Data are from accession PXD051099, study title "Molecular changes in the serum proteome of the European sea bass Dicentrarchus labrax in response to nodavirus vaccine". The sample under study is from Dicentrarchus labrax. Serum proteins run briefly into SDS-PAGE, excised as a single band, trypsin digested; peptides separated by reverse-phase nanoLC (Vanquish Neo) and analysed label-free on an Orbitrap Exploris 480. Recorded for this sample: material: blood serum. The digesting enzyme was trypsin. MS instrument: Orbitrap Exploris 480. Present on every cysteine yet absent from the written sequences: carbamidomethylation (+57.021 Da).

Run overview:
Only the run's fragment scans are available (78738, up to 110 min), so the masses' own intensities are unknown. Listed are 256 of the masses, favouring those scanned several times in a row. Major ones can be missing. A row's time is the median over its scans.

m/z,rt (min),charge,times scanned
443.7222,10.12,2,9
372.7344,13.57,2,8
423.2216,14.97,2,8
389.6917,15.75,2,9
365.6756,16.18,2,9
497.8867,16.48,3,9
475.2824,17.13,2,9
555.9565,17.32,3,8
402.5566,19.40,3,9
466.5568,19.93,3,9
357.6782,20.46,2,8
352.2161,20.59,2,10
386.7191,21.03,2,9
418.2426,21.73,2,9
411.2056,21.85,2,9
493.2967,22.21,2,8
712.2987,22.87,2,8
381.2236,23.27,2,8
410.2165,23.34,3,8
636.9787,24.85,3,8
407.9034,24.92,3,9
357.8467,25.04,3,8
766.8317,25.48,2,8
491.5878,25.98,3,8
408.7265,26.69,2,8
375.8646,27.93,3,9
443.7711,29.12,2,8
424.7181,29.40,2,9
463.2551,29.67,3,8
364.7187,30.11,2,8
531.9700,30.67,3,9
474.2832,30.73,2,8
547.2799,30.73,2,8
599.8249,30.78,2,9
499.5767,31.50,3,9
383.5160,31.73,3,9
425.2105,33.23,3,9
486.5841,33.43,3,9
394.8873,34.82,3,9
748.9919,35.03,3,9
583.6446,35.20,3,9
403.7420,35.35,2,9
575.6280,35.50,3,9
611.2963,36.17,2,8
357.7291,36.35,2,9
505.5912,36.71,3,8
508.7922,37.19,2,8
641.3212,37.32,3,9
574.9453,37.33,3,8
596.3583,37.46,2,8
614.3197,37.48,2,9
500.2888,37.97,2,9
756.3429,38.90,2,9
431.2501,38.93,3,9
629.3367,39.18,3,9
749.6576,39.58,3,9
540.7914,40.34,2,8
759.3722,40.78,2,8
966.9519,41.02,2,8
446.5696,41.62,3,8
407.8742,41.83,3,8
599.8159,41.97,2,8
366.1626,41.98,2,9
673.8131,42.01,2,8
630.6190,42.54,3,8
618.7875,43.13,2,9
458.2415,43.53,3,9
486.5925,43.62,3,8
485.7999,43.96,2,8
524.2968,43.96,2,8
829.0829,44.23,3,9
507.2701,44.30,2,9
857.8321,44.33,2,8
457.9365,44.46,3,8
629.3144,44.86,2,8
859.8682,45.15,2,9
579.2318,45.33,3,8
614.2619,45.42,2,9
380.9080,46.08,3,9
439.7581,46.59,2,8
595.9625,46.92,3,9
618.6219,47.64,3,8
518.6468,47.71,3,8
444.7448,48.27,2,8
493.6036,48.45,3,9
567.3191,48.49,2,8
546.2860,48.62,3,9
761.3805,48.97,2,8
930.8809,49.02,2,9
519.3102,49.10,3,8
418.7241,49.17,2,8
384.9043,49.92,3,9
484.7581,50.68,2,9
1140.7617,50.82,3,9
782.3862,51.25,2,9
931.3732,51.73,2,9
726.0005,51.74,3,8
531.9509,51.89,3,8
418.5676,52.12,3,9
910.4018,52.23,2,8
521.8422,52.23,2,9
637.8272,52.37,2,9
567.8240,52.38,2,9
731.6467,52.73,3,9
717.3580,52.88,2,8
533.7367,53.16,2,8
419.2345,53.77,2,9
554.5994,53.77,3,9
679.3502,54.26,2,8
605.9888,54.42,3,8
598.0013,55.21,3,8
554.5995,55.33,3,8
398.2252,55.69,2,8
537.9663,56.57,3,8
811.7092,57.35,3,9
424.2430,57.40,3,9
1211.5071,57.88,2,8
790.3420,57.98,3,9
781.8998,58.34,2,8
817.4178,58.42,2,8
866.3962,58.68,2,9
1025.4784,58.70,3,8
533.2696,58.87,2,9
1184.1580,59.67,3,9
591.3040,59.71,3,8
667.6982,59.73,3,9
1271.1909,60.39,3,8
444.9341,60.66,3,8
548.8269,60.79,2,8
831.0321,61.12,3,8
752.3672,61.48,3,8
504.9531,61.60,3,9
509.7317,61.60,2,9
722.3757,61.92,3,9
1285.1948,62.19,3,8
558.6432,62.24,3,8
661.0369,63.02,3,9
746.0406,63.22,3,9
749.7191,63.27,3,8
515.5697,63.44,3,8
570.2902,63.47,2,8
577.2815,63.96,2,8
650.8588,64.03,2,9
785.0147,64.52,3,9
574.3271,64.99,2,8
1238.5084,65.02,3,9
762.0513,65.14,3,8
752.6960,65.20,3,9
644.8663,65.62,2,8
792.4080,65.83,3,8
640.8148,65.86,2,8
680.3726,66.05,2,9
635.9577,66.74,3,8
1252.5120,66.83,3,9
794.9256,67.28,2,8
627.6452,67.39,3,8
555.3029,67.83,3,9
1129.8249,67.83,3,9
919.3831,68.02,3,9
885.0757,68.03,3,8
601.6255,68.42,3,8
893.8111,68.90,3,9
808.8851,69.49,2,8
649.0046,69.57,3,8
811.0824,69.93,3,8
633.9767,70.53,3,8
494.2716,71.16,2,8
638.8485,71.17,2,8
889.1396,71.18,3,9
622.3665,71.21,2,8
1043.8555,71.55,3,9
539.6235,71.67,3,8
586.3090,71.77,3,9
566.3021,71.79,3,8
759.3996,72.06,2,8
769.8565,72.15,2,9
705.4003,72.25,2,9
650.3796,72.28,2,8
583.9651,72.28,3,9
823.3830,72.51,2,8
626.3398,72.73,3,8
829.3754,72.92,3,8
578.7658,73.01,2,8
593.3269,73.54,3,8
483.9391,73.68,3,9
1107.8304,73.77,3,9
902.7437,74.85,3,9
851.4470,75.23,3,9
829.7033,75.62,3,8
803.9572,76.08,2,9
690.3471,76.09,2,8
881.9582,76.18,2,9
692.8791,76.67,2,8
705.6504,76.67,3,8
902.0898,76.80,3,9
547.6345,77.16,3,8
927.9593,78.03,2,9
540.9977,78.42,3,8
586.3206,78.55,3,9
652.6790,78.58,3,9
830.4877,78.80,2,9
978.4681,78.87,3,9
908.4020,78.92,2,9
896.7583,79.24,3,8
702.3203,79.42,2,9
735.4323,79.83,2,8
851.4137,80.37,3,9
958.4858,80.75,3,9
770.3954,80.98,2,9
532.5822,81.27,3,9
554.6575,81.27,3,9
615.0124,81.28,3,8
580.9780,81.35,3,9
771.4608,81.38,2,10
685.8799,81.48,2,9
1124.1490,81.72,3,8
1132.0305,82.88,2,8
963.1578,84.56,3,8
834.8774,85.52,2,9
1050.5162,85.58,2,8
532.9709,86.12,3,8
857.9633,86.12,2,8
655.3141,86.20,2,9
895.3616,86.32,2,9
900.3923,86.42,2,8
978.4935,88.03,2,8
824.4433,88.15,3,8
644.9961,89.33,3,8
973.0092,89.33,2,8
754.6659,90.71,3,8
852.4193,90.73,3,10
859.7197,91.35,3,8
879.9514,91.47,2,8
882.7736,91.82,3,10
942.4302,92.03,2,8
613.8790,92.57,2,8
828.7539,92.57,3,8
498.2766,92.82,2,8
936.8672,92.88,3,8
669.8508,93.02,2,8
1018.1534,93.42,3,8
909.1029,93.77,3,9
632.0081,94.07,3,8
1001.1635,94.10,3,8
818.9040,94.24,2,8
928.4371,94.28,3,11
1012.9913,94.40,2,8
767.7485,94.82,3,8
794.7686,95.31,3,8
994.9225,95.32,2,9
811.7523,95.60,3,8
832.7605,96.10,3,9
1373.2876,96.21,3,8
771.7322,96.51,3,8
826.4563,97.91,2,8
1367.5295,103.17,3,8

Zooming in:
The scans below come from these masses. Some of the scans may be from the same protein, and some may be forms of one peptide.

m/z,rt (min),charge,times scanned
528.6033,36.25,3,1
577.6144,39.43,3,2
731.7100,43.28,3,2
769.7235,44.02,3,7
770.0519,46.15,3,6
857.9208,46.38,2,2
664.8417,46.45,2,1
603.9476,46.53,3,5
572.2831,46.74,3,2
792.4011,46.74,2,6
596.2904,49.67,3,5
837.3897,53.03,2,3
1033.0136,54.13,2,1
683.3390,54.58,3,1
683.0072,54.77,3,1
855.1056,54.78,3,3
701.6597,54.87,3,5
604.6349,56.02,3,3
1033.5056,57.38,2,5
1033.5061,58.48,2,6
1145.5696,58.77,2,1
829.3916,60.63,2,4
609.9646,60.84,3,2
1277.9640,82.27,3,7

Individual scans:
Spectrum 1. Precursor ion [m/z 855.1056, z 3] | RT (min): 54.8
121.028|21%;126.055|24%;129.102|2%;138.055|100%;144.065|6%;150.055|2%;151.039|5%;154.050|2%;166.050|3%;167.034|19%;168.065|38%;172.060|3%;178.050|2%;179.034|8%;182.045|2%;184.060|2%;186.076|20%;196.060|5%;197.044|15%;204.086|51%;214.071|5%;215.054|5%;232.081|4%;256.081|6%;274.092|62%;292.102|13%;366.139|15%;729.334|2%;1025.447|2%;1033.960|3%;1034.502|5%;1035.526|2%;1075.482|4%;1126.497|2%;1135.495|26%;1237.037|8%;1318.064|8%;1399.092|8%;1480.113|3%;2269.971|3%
Sequence: EQLKQAYNQAQNINTDEITTLK (0.60)
Fragment ions: y1-18 129.102

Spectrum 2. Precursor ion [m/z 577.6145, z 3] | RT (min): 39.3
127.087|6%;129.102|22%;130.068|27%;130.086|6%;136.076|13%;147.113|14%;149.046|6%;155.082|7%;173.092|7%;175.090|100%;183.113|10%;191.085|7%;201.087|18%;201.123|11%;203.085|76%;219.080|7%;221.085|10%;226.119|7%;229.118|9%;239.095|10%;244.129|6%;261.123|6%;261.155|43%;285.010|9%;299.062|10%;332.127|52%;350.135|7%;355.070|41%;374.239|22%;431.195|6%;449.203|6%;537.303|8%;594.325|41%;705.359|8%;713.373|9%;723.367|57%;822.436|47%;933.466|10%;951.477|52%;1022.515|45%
Sequence: M[Oxidation]ASPYVEEYKEQLK (0.35) / MASP[Oxidation]YVEEYKEQLK (0.05)
Localization is not certain.
Fragment ions, taking the likeliest candidate: y1 147.113; y11^2 713.373; b2 219.080; y1-18 129.102; y1-17 130.086; b2-64 155.082; a2 191.085; imm Y 136.076

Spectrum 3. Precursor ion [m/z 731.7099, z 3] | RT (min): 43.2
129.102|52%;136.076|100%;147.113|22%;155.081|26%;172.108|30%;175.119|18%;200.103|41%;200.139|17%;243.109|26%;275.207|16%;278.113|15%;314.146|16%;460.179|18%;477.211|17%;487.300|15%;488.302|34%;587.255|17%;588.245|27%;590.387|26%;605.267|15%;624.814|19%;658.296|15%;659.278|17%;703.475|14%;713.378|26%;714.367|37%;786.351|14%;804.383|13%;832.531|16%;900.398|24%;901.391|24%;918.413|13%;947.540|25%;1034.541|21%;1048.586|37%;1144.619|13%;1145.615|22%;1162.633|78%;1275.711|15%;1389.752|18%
Sequence: not identified

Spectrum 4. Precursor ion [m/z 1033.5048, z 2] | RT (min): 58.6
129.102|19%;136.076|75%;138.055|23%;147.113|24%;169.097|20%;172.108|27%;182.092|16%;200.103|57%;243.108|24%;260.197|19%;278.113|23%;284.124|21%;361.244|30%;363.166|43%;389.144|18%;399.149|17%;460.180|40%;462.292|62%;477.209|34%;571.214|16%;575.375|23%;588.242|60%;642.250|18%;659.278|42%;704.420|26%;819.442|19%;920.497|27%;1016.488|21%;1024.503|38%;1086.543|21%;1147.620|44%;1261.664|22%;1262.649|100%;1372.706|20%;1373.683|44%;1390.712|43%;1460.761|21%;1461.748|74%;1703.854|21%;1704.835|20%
Sequence: QAYNQAQN[Deamidated]INTDEITTLK (0.85) / QAYNQAQ[Deamidated]NINTDEITTLK (0.10)
Localization is not certain.
Fragment ions, taking the likeliest candidate: y1 147.113; y2 260.197; y3 361.244; y4 462.292; y5 575.375; y6 704.420; y7 819.442; y8 920.497; y10 1147.620; y11 1262.649; y12 1390.712; y13 1461.748; y15 1703.854; b2 200.103; b3 363.166; b4 477.209; y1-18 129.102; y12-18 1372.706; y12-17 1373.683; b2-18 182.092; b4-17 460.180; b5-17 588.242; b6-17 659.278; a2 172.108; parent-18^2 1024.503; int. NQ 243.108; int. YN 278.113; imm Y 136.076

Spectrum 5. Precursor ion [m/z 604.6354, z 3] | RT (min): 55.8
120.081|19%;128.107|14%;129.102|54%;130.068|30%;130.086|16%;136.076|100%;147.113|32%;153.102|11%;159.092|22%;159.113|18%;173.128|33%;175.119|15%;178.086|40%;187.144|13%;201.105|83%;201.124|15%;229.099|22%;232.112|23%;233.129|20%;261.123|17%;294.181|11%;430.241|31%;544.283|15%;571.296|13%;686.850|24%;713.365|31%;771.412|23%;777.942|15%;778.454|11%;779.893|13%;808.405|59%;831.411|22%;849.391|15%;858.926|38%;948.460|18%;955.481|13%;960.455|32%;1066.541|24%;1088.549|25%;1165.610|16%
Sequence: [Delta:H(2)C(2)]-AMASPYVEEYKEQLK (0.35)
Fragment ions: y1 147.113; y8 1066.541; y9 1165.610; y11^2 713.365; b2 229.099; y1-18 129.102; y1-17 130.086; a2 201.105; imm Y 136.076

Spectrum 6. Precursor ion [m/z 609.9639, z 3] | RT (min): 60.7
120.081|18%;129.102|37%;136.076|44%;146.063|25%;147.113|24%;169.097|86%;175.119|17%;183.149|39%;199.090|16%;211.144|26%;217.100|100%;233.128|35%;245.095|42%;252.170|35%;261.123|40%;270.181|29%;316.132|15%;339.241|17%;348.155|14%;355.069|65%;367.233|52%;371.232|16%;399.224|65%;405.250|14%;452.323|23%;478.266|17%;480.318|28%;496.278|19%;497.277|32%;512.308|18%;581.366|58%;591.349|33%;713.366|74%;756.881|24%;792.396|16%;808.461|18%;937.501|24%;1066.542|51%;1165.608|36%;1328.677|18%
Sequence: [Delta:H(2)C(2)]-AM[Oxidation]ASPYVEEYKEQLK (0.85)
Fragment ions: y1 147.113; y6 808.461; y7 937.501; y8 1066.542; y9 1165.608; y10 1328.677; y11^2 713.366; y12^2 756.881; y13^2 792.396; b2 245.095; b3 316.132; y1-18 129.102; y3-17 371.232; a2 217.100; int. SPY 348.155; imm Y 136.076

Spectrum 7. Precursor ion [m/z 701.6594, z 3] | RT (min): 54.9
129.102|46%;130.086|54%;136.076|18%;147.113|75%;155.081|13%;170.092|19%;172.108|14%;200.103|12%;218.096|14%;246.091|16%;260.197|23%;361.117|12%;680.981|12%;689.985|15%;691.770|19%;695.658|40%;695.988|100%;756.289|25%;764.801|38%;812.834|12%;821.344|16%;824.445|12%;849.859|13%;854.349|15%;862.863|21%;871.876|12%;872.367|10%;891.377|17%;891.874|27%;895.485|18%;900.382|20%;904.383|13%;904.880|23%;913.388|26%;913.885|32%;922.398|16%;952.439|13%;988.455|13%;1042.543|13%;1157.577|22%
Sequence: QAYNQAQNINTDEITTLK with a calcium ion in place of two protons (+37.947 Da) (unlocalised) (0.40)
Fragment ions: y1 147.113; y2 260.197; y16^2 952.439; b2 200.103; y1-18 129.102; y1-17 130.086; b8-18 900.382; a2 172.108; parent-18^3 695.658; parent-17^3 695.988; imm Y 136.076

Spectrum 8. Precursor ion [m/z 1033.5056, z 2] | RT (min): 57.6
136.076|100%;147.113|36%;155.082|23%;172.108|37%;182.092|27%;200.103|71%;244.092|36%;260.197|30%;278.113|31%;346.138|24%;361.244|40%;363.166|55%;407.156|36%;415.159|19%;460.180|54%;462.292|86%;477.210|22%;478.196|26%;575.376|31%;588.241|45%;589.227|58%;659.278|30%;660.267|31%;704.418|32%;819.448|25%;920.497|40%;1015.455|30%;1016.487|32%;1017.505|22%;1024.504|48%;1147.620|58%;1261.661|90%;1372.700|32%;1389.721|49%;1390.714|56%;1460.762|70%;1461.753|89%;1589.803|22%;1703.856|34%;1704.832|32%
Same precursor as scan 4. A modification may sit on another residue here, which would move the fragments between the two sites. The peaks in common include that scan's y3, y4, y5, y6, y7, y8, y10 and y15.
Sequence: QAYNQ[Deamidated]AQNINTDEITTLK (0.85) / QAYN[Deamidated]QAQNINTDEITTLK (0.10)
Localization is not certain.
Fragment ions, taking the likeliest candidate: y1 147.113; y2 260.197; y3 361.244; y4 462.292; y5 575.376; y6 704.418; y7 819.448; y8 920.497; y10 1147.620; y11 1261.661; y12 1389.721; y13 1460.762; y14 1589.803; y15 1703.856; b2 200.103; b3 363.166; b4 477.210; y9-17 1017.505; y12-17 1372.700; b2-18 182.092; b3-17 346.138; b4-17 460.180; b5-18 588.241; b5-17 589.227; b6-18 659.278; b6-17 660.267; b9-17 1015.455; a2 172.108; parent-18^2 1024.504; int. NQ[Deamidated] 244.092; int. YN 278.113; int. YNQ[Deamidated] 407.156; int. AYNQ[Deamidated] 478.196; imm Y 136.076; y12 isotope 1390.714; y13 isotope 1461.753

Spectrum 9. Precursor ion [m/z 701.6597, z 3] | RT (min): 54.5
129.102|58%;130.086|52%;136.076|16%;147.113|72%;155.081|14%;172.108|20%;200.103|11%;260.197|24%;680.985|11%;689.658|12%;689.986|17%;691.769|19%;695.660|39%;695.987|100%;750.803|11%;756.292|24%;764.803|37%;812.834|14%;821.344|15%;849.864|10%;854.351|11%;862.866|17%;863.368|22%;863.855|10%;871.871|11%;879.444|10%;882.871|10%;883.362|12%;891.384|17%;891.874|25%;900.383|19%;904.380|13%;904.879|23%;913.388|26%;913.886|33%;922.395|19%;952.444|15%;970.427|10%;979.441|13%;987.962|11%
Sequence: QAYNQAQNINTDEITTLK, carrying a calcium ion in place of two protons (+37.947 Da) at an undetermined site (0.40)
Fragment ions: y1 147.113; y2 260.197; y16^2 952.444; y17^2 987.962; b2 200.103; y1-18 129.102; y1-17 130.086; y17-17^2 979.441; a2 172.108; parent-18^3 695.660; parent-17^3 695.987; imm Y 136.076

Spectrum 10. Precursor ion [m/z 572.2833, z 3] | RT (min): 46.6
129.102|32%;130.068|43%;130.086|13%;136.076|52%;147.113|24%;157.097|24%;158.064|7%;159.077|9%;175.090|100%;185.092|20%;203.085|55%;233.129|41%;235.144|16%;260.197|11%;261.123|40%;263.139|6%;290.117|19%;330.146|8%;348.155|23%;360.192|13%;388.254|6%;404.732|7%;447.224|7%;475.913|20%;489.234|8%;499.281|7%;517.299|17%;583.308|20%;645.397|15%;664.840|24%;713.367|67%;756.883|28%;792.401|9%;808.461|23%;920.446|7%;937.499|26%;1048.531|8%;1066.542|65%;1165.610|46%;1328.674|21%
Relative to scan 6, the neutral mass is about 113.04 Da lighter. The peaks in common include that scan's y6, y7, y8, y9, y10, y11^2, y12^2 and y13^2. Moved by the same mass: that scan's b3 to 203.085 (b2 here).
Sequence: MASPYVEEYKEQLK (0.99)
Fragment ions: y1 147.113; y2 260.197; y3 388.254; y4 517.299; y5 645.397; y6 808.461; y6^2 404.732; y7 937.499; y8 1066.542; y9 1165.610; y9^2 583.308; y10 1328.674; y10^2 664.840; y11^2 713.367; y11^3 475.913; y12^2 756.883; y13^2 792.401; b2 203.085; b3 290.117; y1-18 129.102; y1-17 130.086; y8-18 1048.531; a2 175.090; int. SP-28 157.097; int. AS 159.077; int. SP 185.092; int. PY-28 233.129; int. YV-28 235.144; int. PY 261.123; int. YV 263.139; int. SPY-18 330.146; int. SPY 348.155; int. PYV 360.192; int. SPYV 447.224; int. PYVE 489.234; imm Y 136.076

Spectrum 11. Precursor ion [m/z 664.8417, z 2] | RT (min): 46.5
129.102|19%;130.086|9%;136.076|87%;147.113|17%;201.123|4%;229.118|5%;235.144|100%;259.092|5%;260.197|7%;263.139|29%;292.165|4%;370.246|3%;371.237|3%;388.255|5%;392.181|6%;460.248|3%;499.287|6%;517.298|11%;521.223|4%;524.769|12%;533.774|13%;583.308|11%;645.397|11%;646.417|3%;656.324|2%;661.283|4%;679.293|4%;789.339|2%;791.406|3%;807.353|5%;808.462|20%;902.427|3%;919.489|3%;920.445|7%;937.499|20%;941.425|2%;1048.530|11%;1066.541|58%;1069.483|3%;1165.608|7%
Against scan 10, this peptide measures about 386.16 Da lighter. Shared peaks include scan 10's y3, y4, y5, y6, y7, y8, y9 and y9^2.
Sequence: YVEEYKEQLK (0.99)
Fragment ions: y1 147.113; y2 260.197; y3 388.255; y4 517.298; y5 645.397; y6 808.462; y7 937.499; y8 1066.541; y8^2 533.774; y9 1165.608; y9^2 583.308; b2 263.139; b3 392.181; b4 521.223; b7 941.425; b8 1069.483; y1-18 129.102; y1-17 130.086; y3-18 370.246; y4-18 499.287; y7-18 919.489; y7-18^2 460.248; y8-18 1048.530; y8-18^2 524.769; a2 235.144; parent-17^2 656.324; int. VE-28 201.123; int. VE 229.118; int. EE 259.092; int. YK 292.165; imm Y 136.076

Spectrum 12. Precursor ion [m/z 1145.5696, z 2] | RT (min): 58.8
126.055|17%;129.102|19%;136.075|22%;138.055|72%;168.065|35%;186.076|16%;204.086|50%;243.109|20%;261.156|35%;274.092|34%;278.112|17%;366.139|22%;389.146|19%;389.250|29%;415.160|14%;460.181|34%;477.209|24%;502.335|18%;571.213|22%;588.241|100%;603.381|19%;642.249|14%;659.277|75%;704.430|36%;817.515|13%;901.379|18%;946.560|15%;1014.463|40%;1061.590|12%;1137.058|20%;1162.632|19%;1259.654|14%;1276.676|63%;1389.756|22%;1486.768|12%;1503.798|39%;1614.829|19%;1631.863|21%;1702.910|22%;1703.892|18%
Sequence: [Gln->pyro-Glu]-QAYNQAQNINTDEITTLKNK (0.99)
Fragment ions: y2 261.156; y3 389.250; y4 502.335; y5 603.381; y6 704.430; y7 817.515; y8 946.560; y9 1061.590; y10 1162.632; y11 1276.676; y12 1389.756; y13 1503.798; y14 1631.863; y15 1702.910; b4 460.181; b5 588.241; b6 659.277; b8 901.379; b9 1014.463; y1-18 129.102; y11-17 1259.654; y13-17 1486.768; y14-17 1614.829; b5-17 571.213; b6-17 642.249; parent-17^2 1137.058; int. NQ 243.109; int. YN 278.112; int. AYNQ 477.209; imm Y 136.075

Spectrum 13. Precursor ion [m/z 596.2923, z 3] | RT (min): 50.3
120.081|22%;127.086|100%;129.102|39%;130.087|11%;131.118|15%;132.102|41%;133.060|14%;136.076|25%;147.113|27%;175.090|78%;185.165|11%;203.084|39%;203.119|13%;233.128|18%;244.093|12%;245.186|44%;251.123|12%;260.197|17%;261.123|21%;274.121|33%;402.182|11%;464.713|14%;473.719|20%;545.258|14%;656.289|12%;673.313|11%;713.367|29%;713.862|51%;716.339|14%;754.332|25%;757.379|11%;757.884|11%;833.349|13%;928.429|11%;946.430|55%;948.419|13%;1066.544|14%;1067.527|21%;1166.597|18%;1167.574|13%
Sequence: AMASPYVEEYKEQ[Deamidated]LK (0.90)
Fragment ions: y1 147.113; y2 260.197; y8 1067.527; y9 1166.597; y11^2 713.862; y12^2 757.379; b2 203.084; b3 274.121; y1-18 129.102; y1-17 130.087; a2 175.090; imm Y 136.076; y12^2 isotope 757.884

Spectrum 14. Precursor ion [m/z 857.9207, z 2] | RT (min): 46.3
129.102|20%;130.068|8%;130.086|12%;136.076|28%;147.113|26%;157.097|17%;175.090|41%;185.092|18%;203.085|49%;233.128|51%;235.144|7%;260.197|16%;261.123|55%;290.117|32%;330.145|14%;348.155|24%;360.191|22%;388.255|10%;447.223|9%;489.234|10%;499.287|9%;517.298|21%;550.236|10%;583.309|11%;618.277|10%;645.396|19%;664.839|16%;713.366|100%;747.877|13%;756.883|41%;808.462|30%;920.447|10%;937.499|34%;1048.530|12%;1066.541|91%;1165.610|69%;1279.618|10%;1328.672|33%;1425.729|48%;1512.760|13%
The same neutral mass as scan 10, in a different charge state and at about the same time. Shared peaks include that scan's y7, y8, y9, y9^2, y10, y10^2, y11^2 and y12^2.
Sequence: MASPYVEEYKEQLK (0.99)
Fragment ions: y1 147.113; y2 260.197; y3 388.255; y4 517.298; y5 645.396; y6 808.462; y7 937.499; y8 1066.541; y9 1165.610; y9^2 583.309; y10 1328.672; y10^2 664.839; y11 1425.729; y11^2 713.366; y12 1512.760; y12^2 756.883; b2 203.085; b3 290.117; b5 550.236; y1-18 129.102; y1-17 130.086; y4-18 499.287; y8-18 1048.530; y12-18^2 747.877; a2 175.090; int. SP-28 157.097; int. SP 185.092; int. PY-28 233.128; int. PY 261.123; int. SPY-18 330.145; int. SPY 348.155; int. PYV 360.191; int. SPYV 447.223; int. PYVE 489.234; int. PYVEE 618.277; imm Y 136.076

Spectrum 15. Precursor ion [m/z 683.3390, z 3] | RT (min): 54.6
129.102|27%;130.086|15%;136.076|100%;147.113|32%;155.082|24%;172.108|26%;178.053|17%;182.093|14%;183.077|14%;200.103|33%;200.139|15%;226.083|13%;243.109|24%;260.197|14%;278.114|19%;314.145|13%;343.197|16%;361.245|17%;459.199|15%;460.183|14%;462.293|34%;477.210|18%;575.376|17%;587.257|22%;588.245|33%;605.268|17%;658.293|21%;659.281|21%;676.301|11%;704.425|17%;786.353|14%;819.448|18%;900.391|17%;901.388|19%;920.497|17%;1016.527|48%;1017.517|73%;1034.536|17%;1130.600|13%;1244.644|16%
Relative to scan 12, this peptide measures about 242.13 Da lighter. Shared peaks include that scan's b4, b5, b6 and b8. Shifted by that mass: scan 12's y5 to 361.245 (y3 here), y6 to 462.293 (y4 here), y7 to 575.376 (y5 here), y8 to 704.425 (y6 here), y9 to 819.448 (y7 here).
Sequence: [Gln->pyro-Glu]-QAYNQAQNINTDEITTLK (0.99)
Fragment ions: y1 147.113; y2 260.197; y3 361.245; y4 462.293; y5 575.376; y6 704.425; y7 819.448; y8 920.497; y9 1034.536; b2 183.077; b4 460.183; b5 588.245; b6 659.281; b8 901.388; y1-18 129.102; y1-17 130.086; y9-18 1016.527; y9-17 1017.517; y10-17 1130.600; y11-17 1244.644; a2 155.082; int. QA-28 172.108; int. QA 200.103; int. NQ 243.109; int. YN 278.114; int. NQA 314.145; int. AYNQ 477.210; imm Y 136.076

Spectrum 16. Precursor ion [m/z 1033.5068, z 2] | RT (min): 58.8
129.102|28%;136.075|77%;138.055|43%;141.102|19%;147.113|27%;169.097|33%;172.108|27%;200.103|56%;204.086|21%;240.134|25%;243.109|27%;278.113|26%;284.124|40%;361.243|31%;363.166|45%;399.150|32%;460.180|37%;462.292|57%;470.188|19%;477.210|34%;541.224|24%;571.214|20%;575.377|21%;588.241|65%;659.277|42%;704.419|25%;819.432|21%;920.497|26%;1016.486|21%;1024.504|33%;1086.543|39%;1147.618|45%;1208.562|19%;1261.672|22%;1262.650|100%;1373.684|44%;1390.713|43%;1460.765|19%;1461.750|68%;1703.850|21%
Same precursor as scan 8. A modification may sit on another residue here, which would move the fragments between the two sites. Recurring here: scan 8's y1, y3, y4, y5, y6, y8, y10 and y15.
Sequence: QAYNQAQN[Deamidated]INTDEITTLK (0.90) / QAYNQAQ[Deamidated]NINTDEITTLK (0.05)
Localization is not certain.
Fragment ions, taking the likeliest candidate: y1 147.113; y3 361.243; y4 462.292; y5 575.377; y6 704.419; y8 920.497; y10 1147.618; y11 1262.650; y12 1390.713; y13 1461.750; y15 1703.850; b2 200.103; b3 363.166; b4 477.210; y1-18 129.102; y12-17 1373.684; b4-17 460.180; b5-17 588.241; b6-17 659.277; a2 172.108; parent-18^2 1024.504; int. NQ 243.109; int. YN 278.113; imm Y 136.075

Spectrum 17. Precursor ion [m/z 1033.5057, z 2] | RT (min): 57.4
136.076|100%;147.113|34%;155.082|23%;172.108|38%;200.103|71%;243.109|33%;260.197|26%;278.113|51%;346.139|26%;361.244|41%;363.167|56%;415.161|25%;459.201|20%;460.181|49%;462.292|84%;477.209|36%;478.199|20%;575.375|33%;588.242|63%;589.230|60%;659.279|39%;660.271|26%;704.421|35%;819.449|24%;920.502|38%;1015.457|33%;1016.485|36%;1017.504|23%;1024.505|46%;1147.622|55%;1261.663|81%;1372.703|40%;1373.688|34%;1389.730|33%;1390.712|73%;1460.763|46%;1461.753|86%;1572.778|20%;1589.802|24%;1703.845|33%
Same precursor as scan 8 and at about the same time. Recurring here: that scan's y7, y8, y10, y11, y12, y13, y14 and y15.
Sequence: QAYNQ[Deamidated]AQNINTDEITTLK (0.90) / QAYNQAQ[Deamidated]NINTDEITTLK (0.05)
Localization is not certain.
Fragment ions, taking the likeliest candidate: y1 147.113; y2 260.197; y3 361.244; y4 462.292; y5 575.375; y6 704.421; y7 819.449; y8 920.502; y10 1147.622; y11 1261.663; y12 1389.730; y13 1460.763; y14 1589.802; y15 1703.845; b2 200.103; b3 363.167; b4 477.209; y9-17 1017.504; y12-17 1372.703; y14-17 1572.778; b3-17 346.139; b4-18 459.201; b4-17 460.181; b5-18 588.242; b5-17 589.230; b6-18 659.279; b9-17 1015.457; a2 172.108; parent-18^2 1024.505; int. QN 243.109; int. YN 278.113; imm Y 136.076

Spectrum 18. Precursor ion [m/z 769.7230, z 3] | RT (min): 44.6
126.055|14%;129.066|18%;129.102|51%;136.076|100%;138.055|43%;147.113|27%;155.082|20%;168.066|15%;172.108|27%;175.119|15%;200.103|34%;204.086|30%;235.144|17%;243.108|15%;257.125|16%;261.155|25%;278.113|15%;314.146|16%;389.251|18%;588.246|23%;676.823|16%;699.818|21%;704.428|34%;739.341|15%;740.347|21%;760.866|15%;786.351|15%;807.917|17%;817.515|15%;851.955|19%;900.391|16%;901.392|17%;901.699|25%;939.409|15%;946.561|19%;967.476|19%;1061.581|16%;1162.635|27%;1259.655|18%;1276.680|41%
Relative to scan 12, this peptide measures about 17.02 Da heavier. Recurring here: scan 12's y2, y3, y6, y7, y8, y9, y10 and y11.
Sequence: QAYNQAQNINTDEITTLKNK (0.99)
Fragment ions: y1 147.113; y2 261.155; y3 389.251; y6 704.428; y7 817.515; y8 946.561; y9 1061.581; y10 1162.635; y11 1276.680; y15^2 851.955; b2 200.103; y1-18 129.102; y11-17 1259.655; y14-17^2 807.917; b5-17 588.246; b7-18 786.351; b8-18 900.391; b8-17 901.392; a2 172.108; int. NQ 243.108; int. YN 278.113; int. NQA 314.146; imm Y 136.076

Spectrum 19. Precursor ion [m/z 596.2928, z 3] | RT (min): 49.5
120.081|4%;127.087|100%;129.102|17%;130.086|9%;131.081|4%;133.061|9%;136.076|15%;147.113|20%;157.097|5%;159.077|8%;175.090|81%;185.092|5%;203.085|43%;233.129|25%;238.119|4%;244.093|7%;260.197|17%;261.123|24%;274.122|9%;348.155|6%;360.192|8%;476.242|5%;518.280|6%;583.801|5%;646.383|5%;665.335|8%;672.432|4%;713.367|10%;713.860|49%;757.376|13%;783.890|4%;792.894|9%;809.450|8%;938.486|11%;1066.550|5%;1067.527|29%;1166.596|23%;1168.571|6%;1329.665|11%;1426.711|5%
Same precursor as scan 13. The peaks in common include scan 13's b2, b3, y1, y2, y8, y9, y11^2 and y12^2.
Sequence: AMASPYVEEYKEQ[Deamidated]LK (0.98)
Fragment ions: y1 147.113; y2 260.197; y4 518.280; y5 646.383; y7 938.486; y8 1067.527; y9 1166.596; y9^2 583.801; y10 1329.665; y10^2 665.335; y11 1426.711; y11^2 713.860; y12^2 757.376; y13^2 792.894; b2 203.085; b3 274.122; y1-18 129.102; y1-17 130.086; y13-18^2 783.890; a2 175.090; int. AS-28 131.081; int. SP-28 157.097; int. AS 159.077; int. SP 185.092; int. PY-28 233.129; int. PY 261.123; int. SPY 348.155; int. PYV 360.192; imm Y 136.076

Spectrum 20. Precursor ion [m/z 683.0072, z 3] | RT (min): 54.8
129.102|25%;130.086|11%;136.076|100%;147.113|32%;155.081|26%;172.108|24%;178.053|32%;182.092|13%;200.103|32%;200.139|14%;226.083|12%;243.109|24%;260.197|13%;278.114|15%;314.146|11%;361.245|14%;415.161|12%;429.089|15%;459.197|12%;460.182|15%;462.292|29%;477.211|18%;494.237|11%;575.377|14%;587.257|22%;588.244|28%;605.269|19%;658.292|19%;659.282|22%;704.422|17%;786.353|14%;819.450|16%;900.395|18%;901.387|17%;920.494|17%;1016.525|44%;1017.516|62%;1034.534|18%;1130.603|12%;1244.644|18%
Sequence: no peptide assigned

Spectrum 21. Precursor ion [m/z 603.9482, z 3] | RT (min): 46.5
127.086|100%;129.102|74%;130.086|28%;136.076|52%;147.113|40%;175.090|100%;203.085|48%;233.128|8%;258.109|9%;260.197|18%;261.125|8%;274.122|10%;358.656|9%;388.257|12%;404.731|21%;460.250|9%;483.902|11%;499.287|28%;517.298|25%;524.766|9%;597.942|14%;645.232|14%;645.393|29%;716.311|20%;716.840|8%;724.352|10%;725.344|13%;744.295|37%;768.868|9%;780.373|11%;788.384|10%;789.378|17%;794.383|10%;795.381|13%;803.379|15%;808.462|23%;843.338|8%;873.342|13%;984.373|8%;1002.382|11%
Sequence: no peptide assigned

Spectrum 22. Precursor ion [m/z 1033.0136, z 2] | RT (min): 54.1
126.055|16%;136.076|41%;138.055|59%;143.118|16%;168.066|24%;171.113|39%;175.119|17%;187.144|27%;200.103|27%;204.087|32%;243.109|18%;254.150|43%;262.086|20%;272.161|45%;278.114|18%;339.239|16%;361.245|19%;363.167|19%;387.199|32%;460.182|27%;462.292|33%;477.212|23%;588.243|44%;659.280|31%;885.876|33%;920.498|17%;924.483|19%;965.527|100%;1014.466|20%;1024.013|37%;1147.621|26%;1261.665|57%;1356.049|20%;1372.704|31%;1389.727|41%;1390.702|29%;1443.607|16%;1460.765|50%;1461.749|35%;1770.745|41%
Against scan 4, the neutral mass is about 0.98 Da lighter. The peaks in common include scan 4's b2, b3, b4, y3, y4, y8 and y10. Shifted by that mass: scan 4's y11 to 1261.665, y12 to 1389.727, y13 to 1460.765.
Sequence: QAYNQAQNINTDEITTLK (0.99)
Fragment ions: y3 361.245; y4 462.292; y8 920.498; y10 1147.621; y11 1261.665; y12 1389.727; y13 1460.765; b2 200.103; b3 363.167; b4 477.212; y12-17 1372.704; b4-17 460.182; b5-17 588.243; b6-17 659.280; b9-17 1014.466; parent-18^2 1024.013; int. NQ 243.109; int. YN 278.114; imm Y 136.076

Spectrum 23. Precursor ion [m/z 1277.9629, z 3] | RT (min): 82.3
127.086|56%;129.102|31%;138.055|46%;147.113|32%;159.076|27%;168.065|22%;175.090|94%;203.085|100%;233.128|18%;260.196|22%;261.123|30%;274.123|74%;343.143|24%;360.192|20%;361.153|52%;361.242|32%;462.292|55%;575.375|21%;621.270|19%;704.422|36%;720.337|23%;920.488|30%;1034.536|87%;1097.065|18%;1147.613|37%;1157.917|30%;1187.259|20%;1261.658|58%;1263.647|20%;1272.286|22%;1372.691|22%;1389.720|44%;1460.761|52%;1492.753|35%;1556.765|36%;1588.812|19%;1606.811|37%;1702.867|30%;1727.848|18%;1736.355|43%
Compared with scan 22, this peptide measures about 1766.85 Da heavier. Shared peaks include scan 22's y3, y4, y8, y10, y11, y12 and y13.
Sequence: AMASPYVEEYKEQLKQAYNQAQNINTDEITTLK (0.99)
Fragment ions: y1 147.113; y2 260.196; y3 361.242; y4 462.292; y5 575.375; y6 704.422; y8 920.488; y9 1034.536; y10 1147.613; y11 1261.658; y12 1389.720; y13 1460.761; y14 1588.812; y15 1702.867; y19^2 1097.065; y26^2 1556.765; b2 203.085; b3 274.123; b4 361.153; b6 621.270; b7 720.337; y1-18 129.102; y12-17 1372.691; y29-17^2 1727.848; b4-18 343.143; a2 175.090; parent-17^3 1272.286; int. AS 159.076; int. PY-28 233.128; int. PY 261.123; int. PYV 360.192

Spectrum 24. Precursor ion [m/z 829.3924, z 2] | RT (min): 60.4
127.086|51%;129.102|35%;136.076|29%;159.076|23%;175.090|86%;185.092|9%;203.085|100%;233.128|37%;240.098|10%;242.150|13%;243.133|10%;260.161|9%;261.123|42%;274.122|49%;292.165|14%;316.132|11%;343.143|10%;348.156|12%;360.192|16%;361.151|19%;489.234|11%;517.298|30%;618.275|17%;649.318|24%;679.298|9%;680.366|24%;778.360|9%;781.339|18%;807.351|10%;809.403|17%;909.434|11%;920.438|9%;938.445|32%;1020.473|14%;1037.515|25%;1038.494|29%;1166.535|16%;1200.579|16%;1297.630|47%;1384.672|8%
Relative to scan 23, this peptide measures about 2174.10 Da lighter. Shared peaks include scan 23's b2, b3 and b4.
Sequence: AMASPYVEEYKEQL (0.99)
Fragment ions: y2 260.161; y4 517.298; y5 680.366; y6 809.403; y7 938.445; y8 1037.515; y9 1200.579; y10 1297.630; y10^2 649.318; y11 1384.672; b2 203.085; b3 274.122; b4 361.151; y2-18 242.150; y2-17 243.133; y7-18 920.438; b4-18 343.143; a2 175.090; int. AS 159.076; int. SP 185.092; int. PY-28 233.128; int. PY 261.123; int. YK 292.165; int. SPY 348.156; int. PYV 360.192; int. PYVE 489.234; int. PYVEE 618.275; int. PYVEEY 781.339; imm Y 136.076

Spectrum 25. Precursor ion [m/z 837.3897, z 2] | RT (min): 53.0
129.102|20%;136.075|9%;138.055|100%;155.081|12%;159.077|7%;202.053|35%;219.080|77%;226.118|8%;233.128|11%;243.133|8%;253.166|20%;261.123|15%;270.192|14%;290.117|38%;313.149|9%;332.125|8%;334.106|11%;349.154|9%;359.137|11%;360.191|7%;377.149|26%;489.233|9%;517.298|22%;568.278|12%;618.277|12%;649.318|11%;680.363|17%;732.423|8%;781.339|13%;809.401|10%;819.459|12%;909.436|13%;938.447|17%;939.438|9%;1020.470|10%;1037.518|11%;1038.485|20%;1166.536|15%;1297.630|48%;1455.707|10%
Against scan 24, this peptide measures about 15.99 Da heavier. The peaks in common include that scan's y4, y5, y6, y7, y8, y10 and y10^2. Moved by the same mass: that scan's b2 to 219.080, b3 to 290.117, b4 to 377.149.
Sequence: AM[Oxidation]ASPYVEEYKEQL (0.99)
Fragment ions: y4 517.298; y5 680.363; y6 809.401; y7 938.447; y8 1037.518; y10 1297.630; y10^2 649.318; y12 1455.707; b2 219.080; b3 290.117; b4 377.149; y2-17 243.133; b2-64 155.081; b3-64 226.118; b4-64 313.149; b4-18 359.137; a4 349.154; int. AS 159.077; int. PY-28 233.128; int. PY 261.123; int. PYV 360.191; int. PYVE 489.233; int. PYVEE 618.277; int. PYVEEY 781.339; imm Y 136.075

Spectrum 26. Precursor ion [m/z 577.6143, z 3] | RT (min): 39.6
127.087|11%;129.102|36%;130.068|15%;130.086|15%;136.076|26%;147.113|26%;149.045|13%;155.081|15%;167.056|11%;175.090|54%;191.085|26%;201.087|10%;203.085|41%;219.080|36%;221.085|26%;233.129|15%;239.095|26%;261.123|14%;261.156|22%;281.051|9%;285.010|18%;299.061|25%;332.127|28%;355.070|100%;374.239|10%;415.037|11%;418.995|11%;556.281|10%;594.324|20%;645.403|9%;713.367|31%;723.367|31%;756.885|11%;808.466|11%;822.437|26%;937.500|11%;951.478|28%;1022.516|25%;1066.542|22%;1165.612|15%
Against scan 10, this peptide measures about 15.99 Da heavier. Shared peaks include that scan's y1, y7, y8, y9, y11^2 and y12^2. Moved by the same mass: scan 10's b2 to 219.080.
Sequence: M[Oxidation]ASPYVEEYKEQLK (0.99)
Fragment ions: y1 147.113; y7 937.500; y8 1066.542; y9 1165.612; y11^2 713.367; y12^2 756.885; b2 219.080; y1-18 129.102; y1-17 130.086; b2-64 155.081; a2 191.085; parent-64^3 556.281; imm Y 136.076

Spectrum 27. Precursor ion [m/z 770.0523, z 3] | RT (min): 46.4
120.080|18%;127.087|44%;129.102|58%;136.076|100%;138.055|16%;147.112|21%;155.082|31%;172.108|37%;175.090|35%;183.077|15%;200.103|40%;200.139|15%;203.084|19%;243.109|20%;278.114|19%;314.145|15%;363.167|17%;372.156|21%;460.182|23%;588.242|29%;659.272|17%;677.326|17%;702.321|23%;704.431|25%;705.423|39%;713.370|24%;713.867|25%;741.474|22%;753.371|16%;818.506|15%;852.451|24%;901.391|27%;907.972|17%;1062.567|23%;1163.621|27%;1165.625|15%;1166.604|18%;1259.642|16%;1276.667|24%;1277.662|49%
Against scan 18, the neutral mass is about 0.99 Da heavier. Shared peaks include that scan's b2 and y1. Moved by the same mass: scan 18's y6 to 705.423, y7 to 818.506, y9 to 1062.567, y10 to 1163.621, y11 to 1277.662.
Sequence: QAYNQAQNINTDEITTLKN[Deamidated]K (0.85)
Fragment ions: y1 147.112; y6 705.423; y7 818.506; y9 1062.567; y10 1163.621; y11 1277.662; y15^2 852.451; b2 200.103; b3 363.167; y1-18 129.102; y11-18 1259.642; y16-17^2 907.972; b2-17 183.077; b4-17 460.182; b5-17 588.242; b6-17 659.272; b8-17 901.391; a2 172.108; int. NQ 243.109; int. YN 278.114; int. NQA 314.145; imm Y 136.076

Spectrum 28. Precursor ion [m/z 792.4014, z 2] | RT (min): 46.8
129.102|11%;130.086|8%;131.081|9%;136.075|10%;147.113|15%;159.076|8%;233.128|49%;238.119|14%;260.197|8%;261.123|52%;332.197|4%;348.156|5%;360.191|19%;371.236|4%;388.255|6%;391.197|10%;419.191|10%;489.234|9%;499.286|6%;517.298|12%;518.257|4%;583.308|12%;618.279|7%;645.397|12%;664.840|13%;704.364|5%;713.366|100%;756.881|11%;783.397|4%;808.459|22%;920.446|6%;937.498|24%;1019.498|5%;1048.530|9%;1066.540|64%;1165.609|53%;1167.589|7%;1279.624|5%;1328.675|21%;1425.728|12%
Against scan 14, the neutral mass is about 131.04 Da lighter. Recurring here: scan 14's y8, y9, y9^2, y10, y10^2, y11, y11^2 and y12^2. Moved by the same mass: scan 14's b3 to 159.076 (b2 here), b5 to 419.191 (b4 here).
Sequence: ASPYVEEYKEQLK (0.99)
Fragment ions: y1 147.113; y2 260.197; y3 388.255; y4 517.298; y5 645.397; y6 808.459; y7 937.498; y8 1066.540; y9 1165.609; y9^2 583.308; y10 1328.675; y10^2 664.840; y11 1425.728; y11^2 713.366; y12^2 756.881; b2 159.076; b4 419.191; b5 518.257; y1-18 129.102; y1-17 130.086; y4-18 499.286; y8-18 1048.530; y11-18^2 704.364; b3-18 238.119; a2 131.081; a4 391.197; parent-18^2 783.397; int. PY-28 233.128; int. PY 261.123; int. SPY 348.156; int. PYV 360.191; int. PYVE 489.234; int. PYVEE 618.279; imm Y 136.075

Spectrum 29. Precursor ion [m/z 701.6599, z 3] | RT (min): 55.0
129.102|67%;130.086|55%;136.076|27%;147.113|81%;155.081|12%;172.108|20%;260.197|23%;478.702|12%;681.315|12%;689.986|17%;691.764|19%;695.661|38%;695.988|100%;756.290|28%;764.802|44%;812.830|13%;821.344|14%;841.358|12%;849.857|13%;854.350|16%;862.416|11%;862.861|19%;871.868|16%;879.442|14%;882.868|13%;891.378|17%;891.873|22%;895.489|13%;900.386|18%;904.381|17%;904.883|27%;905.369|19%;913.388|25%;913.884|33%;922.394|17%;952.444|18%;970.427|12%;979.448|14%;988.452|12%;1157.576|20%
Sequence: QAYNQAQNINTDEITTLK with a calcium ion in place of two protons (+37.947 Da); the site is not settled (0.40)
Fragment ions: y1 147.113; y2 260.197; y16^2 952.444; y1-18 129.102; y1-17 130.086; y17-17^2 979.448; b8-18 900.386; a2 172.108; parent-18^3 695.661; parent-17^3 695.988; imm Y 136.076

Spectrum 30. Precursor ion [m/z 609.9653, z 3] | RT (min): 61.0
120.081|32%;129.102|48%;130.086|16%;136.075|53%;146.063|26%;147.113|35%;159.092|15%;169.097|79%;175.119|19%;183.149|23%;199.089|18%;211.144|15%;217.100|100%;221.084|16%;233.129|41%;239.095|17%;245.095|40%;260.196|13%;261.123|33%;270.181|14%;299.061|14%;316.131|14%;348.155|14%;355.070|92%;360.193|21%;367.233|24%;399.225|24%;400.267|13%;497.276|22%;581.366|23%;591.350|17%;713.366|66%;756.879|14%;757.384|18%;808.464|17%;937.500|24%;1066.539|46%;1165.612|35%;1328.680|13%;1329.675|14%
The same precursor as scan 6 and at about the same time. Shared peaks include that scan's y1, y6, y7, y8, y9, y10, y11^2 and y12^2.
Sequence: [Delta:H(2)C(2)]-AM[Oxidation]ASPYVEEYKEQLK (0.90)
Fragment ions: y1 147.113; y2 260.196; y6 808.464; y7 937.500; y8 1066.539; y9 1165.612; y10 1328.680; y11^2 713.366; y12^2 756.879; b2 245.095; b3 316.131; y1-18 129.102; y1-17 130.086; a2 217.100; int. PY-28 233.129; int. PY 261.123; int. SPY 348.155; int. PYV 360.193; imm Y 136.075; y12^2 isotope 757.384; y10 isotope 1329.675

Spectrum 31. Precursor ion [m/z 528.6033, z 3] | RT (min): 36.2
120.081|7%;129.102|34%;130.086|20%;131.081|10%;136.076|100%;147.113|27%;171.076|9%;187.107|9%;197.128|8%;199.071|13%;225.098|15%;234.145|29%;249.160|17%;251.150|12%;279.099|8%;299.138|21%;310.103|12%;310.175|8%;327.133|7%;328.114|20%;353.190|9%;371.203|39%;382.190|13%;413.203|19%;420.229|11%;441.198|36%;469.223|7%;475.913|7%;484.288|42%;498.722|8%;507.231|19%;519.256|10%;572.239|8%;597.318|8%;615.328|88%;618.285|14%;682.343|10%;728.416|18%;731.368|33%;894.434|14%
Sequence: ASPYVEEYKEQLK (0.50)
Fragment ions: y1 147.113; y11^3 475.913; y1-18 129.102; y1-17 130.086; a2 131.081; imm Y 136.076

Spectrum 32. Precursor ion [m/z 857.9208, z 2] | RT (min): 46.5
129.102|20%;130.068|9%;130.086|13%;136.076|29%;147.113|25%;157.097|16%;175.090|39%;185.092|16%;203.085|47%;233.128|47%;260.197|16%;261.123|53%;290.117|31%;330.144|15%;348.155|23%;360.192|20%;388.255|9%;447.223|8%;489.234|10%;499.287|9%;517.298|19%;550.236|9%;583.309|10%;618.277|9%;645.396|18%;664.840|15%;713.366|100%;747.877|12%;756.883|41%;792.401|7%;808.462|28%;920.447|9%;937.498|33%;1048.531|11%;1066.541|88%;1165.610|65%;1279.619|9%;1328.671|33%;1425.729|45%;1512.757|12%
Same precursor as scan 14 and at about the same time. Shared peaks include that scan's y9, y9^2, y10, y10^2, y11, y11^2, y12 and y12^2.
Sequence: MASPYVEEYKEQLK (0.99)
Fragment ions: y1 147.113; y2 260.197; y3 388.255; y4 517.298; y5 645.396; y6 808.462; y7 937.498; y8 1066.541; y9 1165.610; y9^2 583.309; y10 1328.671; y10^2 664.840; y11 1425.729; y11^2 713.366; y12 1512.757; y12^2 756.883; y13^2 792.401; b2 203.085; b3 290.117; b5 550.236; y1-18 129.102; y1-17 130.086; y4-18 499.287; y8-18 1048.531; y12-18^2 747.877; a2 175.090; int. SP-28 157.097; int. SP 185.092; int. PY-28 233.128; int. PY 261.123; int. SPY-18 330.144; int. SPY 348.155; int. PYV 360.192; int. SPYV 447.223; int. PYVE 489.234; int. PYVEE 618.277; imm Y 136.076

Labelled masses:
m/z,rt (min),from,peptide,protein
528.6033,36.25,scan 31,ASPYVEEYKEQLK (uncertain),"Apolipoprotein A-I (A0A8P4GDQ8), if the peptide is right"
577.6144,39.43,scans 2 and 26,M[Oxidation]ASPYVEEYKEQLK,Apolipoprotein A-I (A0A8P4GDQ8)
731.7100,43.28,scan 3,not assigned,-
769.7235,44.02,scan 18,QAYNQAQNINTDEITTLKNK,Apolipoprotein A-I (A0A8P4GDQ8)
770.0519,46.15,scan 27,QAYNQAQNINTDEITTLKN[Deamidated]K,Apolipoprotein A-I (A0A8P4GDQ8)
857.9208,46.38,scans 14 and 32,MASPYVEEYKEQLK,Apolipoprotein A-I (A0A8P4GDQ8)
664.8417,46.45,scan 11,YVEEYKEQLK,Apolipoprotein A-I (A0A8P4GDQ8)
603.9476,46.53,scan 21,not assigned,-
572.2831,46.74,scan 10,MASPYVEEYKEQLK,Apolipoprotein A-I (A0A8P4GDQ8)
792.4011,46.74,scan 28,ASPYVEEYKEQLK,Apolipoprotein A-I (A0A8P4GDQ8)
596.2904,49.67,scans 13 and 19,AMASPYVEEYKEQ[Deamidated]LK,Apolipoprotein A-I (A0A8P4GDQ8)
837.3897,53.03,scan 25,AM[Oxidation]ASPYVEEYKEQL,Apolipoprotein A-I (A0A8P4GDQ8)
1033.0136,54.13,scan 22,QAYNQAQNINTDEITTLK,Apolipoprotein A-I (A0A8P4GDQ8)
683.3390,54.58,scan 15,[Gln->pyro-Glu]-QAYNQAQNINTDEITTLK,Apolipoprotein A-I (A0A8P4GDQ8)
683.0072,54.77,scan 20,not assigned,-
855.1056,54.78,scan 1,EQLKQAYNQAQNINTDEITTLK (uncertain),"Apolipoprotein A-I (A0A8P4GDQ8), if the peptide is right"
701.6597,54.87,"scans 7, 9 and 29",QAYNQAQNINTDEITTLK with a calcium ion in place of two protons (+37.947 Da); the site is not settled (only a guess),"Apolipoprotein A-I (A0A8P4GDQ8), if the peptide is right"
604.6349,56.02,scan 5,[Delta:H(2)C(2)]-AMASPYVEEYKEQLK (only a guess),"Apolipoprotein A-I (A0A8P4GDQ8), if the peptide is right"
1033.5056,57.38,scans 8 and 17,QAYNQ[Deamidated]AQNINTDEITTLK (site uncertain),Apolipoprotein A-I (A0A8P4GDQ8)
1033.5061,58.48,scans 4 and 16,QAYNQAQN[Deamidated]INTDEITTLK (site uncertain),Apolipoprotein A-I (A0A8P4GDQ8)
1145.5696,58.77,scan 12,[Gln->pyro-Glu]-QAYNQAQNINTDEITTLKNK,Apolipoprotein A-I (A0A8P4GDQ8)
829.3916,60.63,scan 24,AMASPYVEEYKEQL,Apolipoprotein A-I (A0A8P4GDQ8)
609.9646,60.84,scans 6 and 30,[Delta:H(2)C(2)]-AM[Oxidation]ASPYVEEYKEQLK,Apolipoprotein A-I (A0A8P4GDQ8)
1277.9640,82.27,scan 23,AMASPYVEEYKEQLKQAYNQAQNINTDEITTLK,Apolipoprotein A-I (A0A8P4GDQ8)

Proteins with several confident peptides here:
- Scans 4, 6, 8, 10, 11, 12, 13, 14, 15, 16, 17, 18, 19, 22, 23, 24, 25, 26, 27, 28, 30 and 32: 8 peptides of Apolipoprotein A-I (LOC127362115, A0A8P4GDQ8). These scans cover residues 203-237 of its 263 residues. Scans 1, 2, 5, 7, 9, 29 and 31 may belong here too.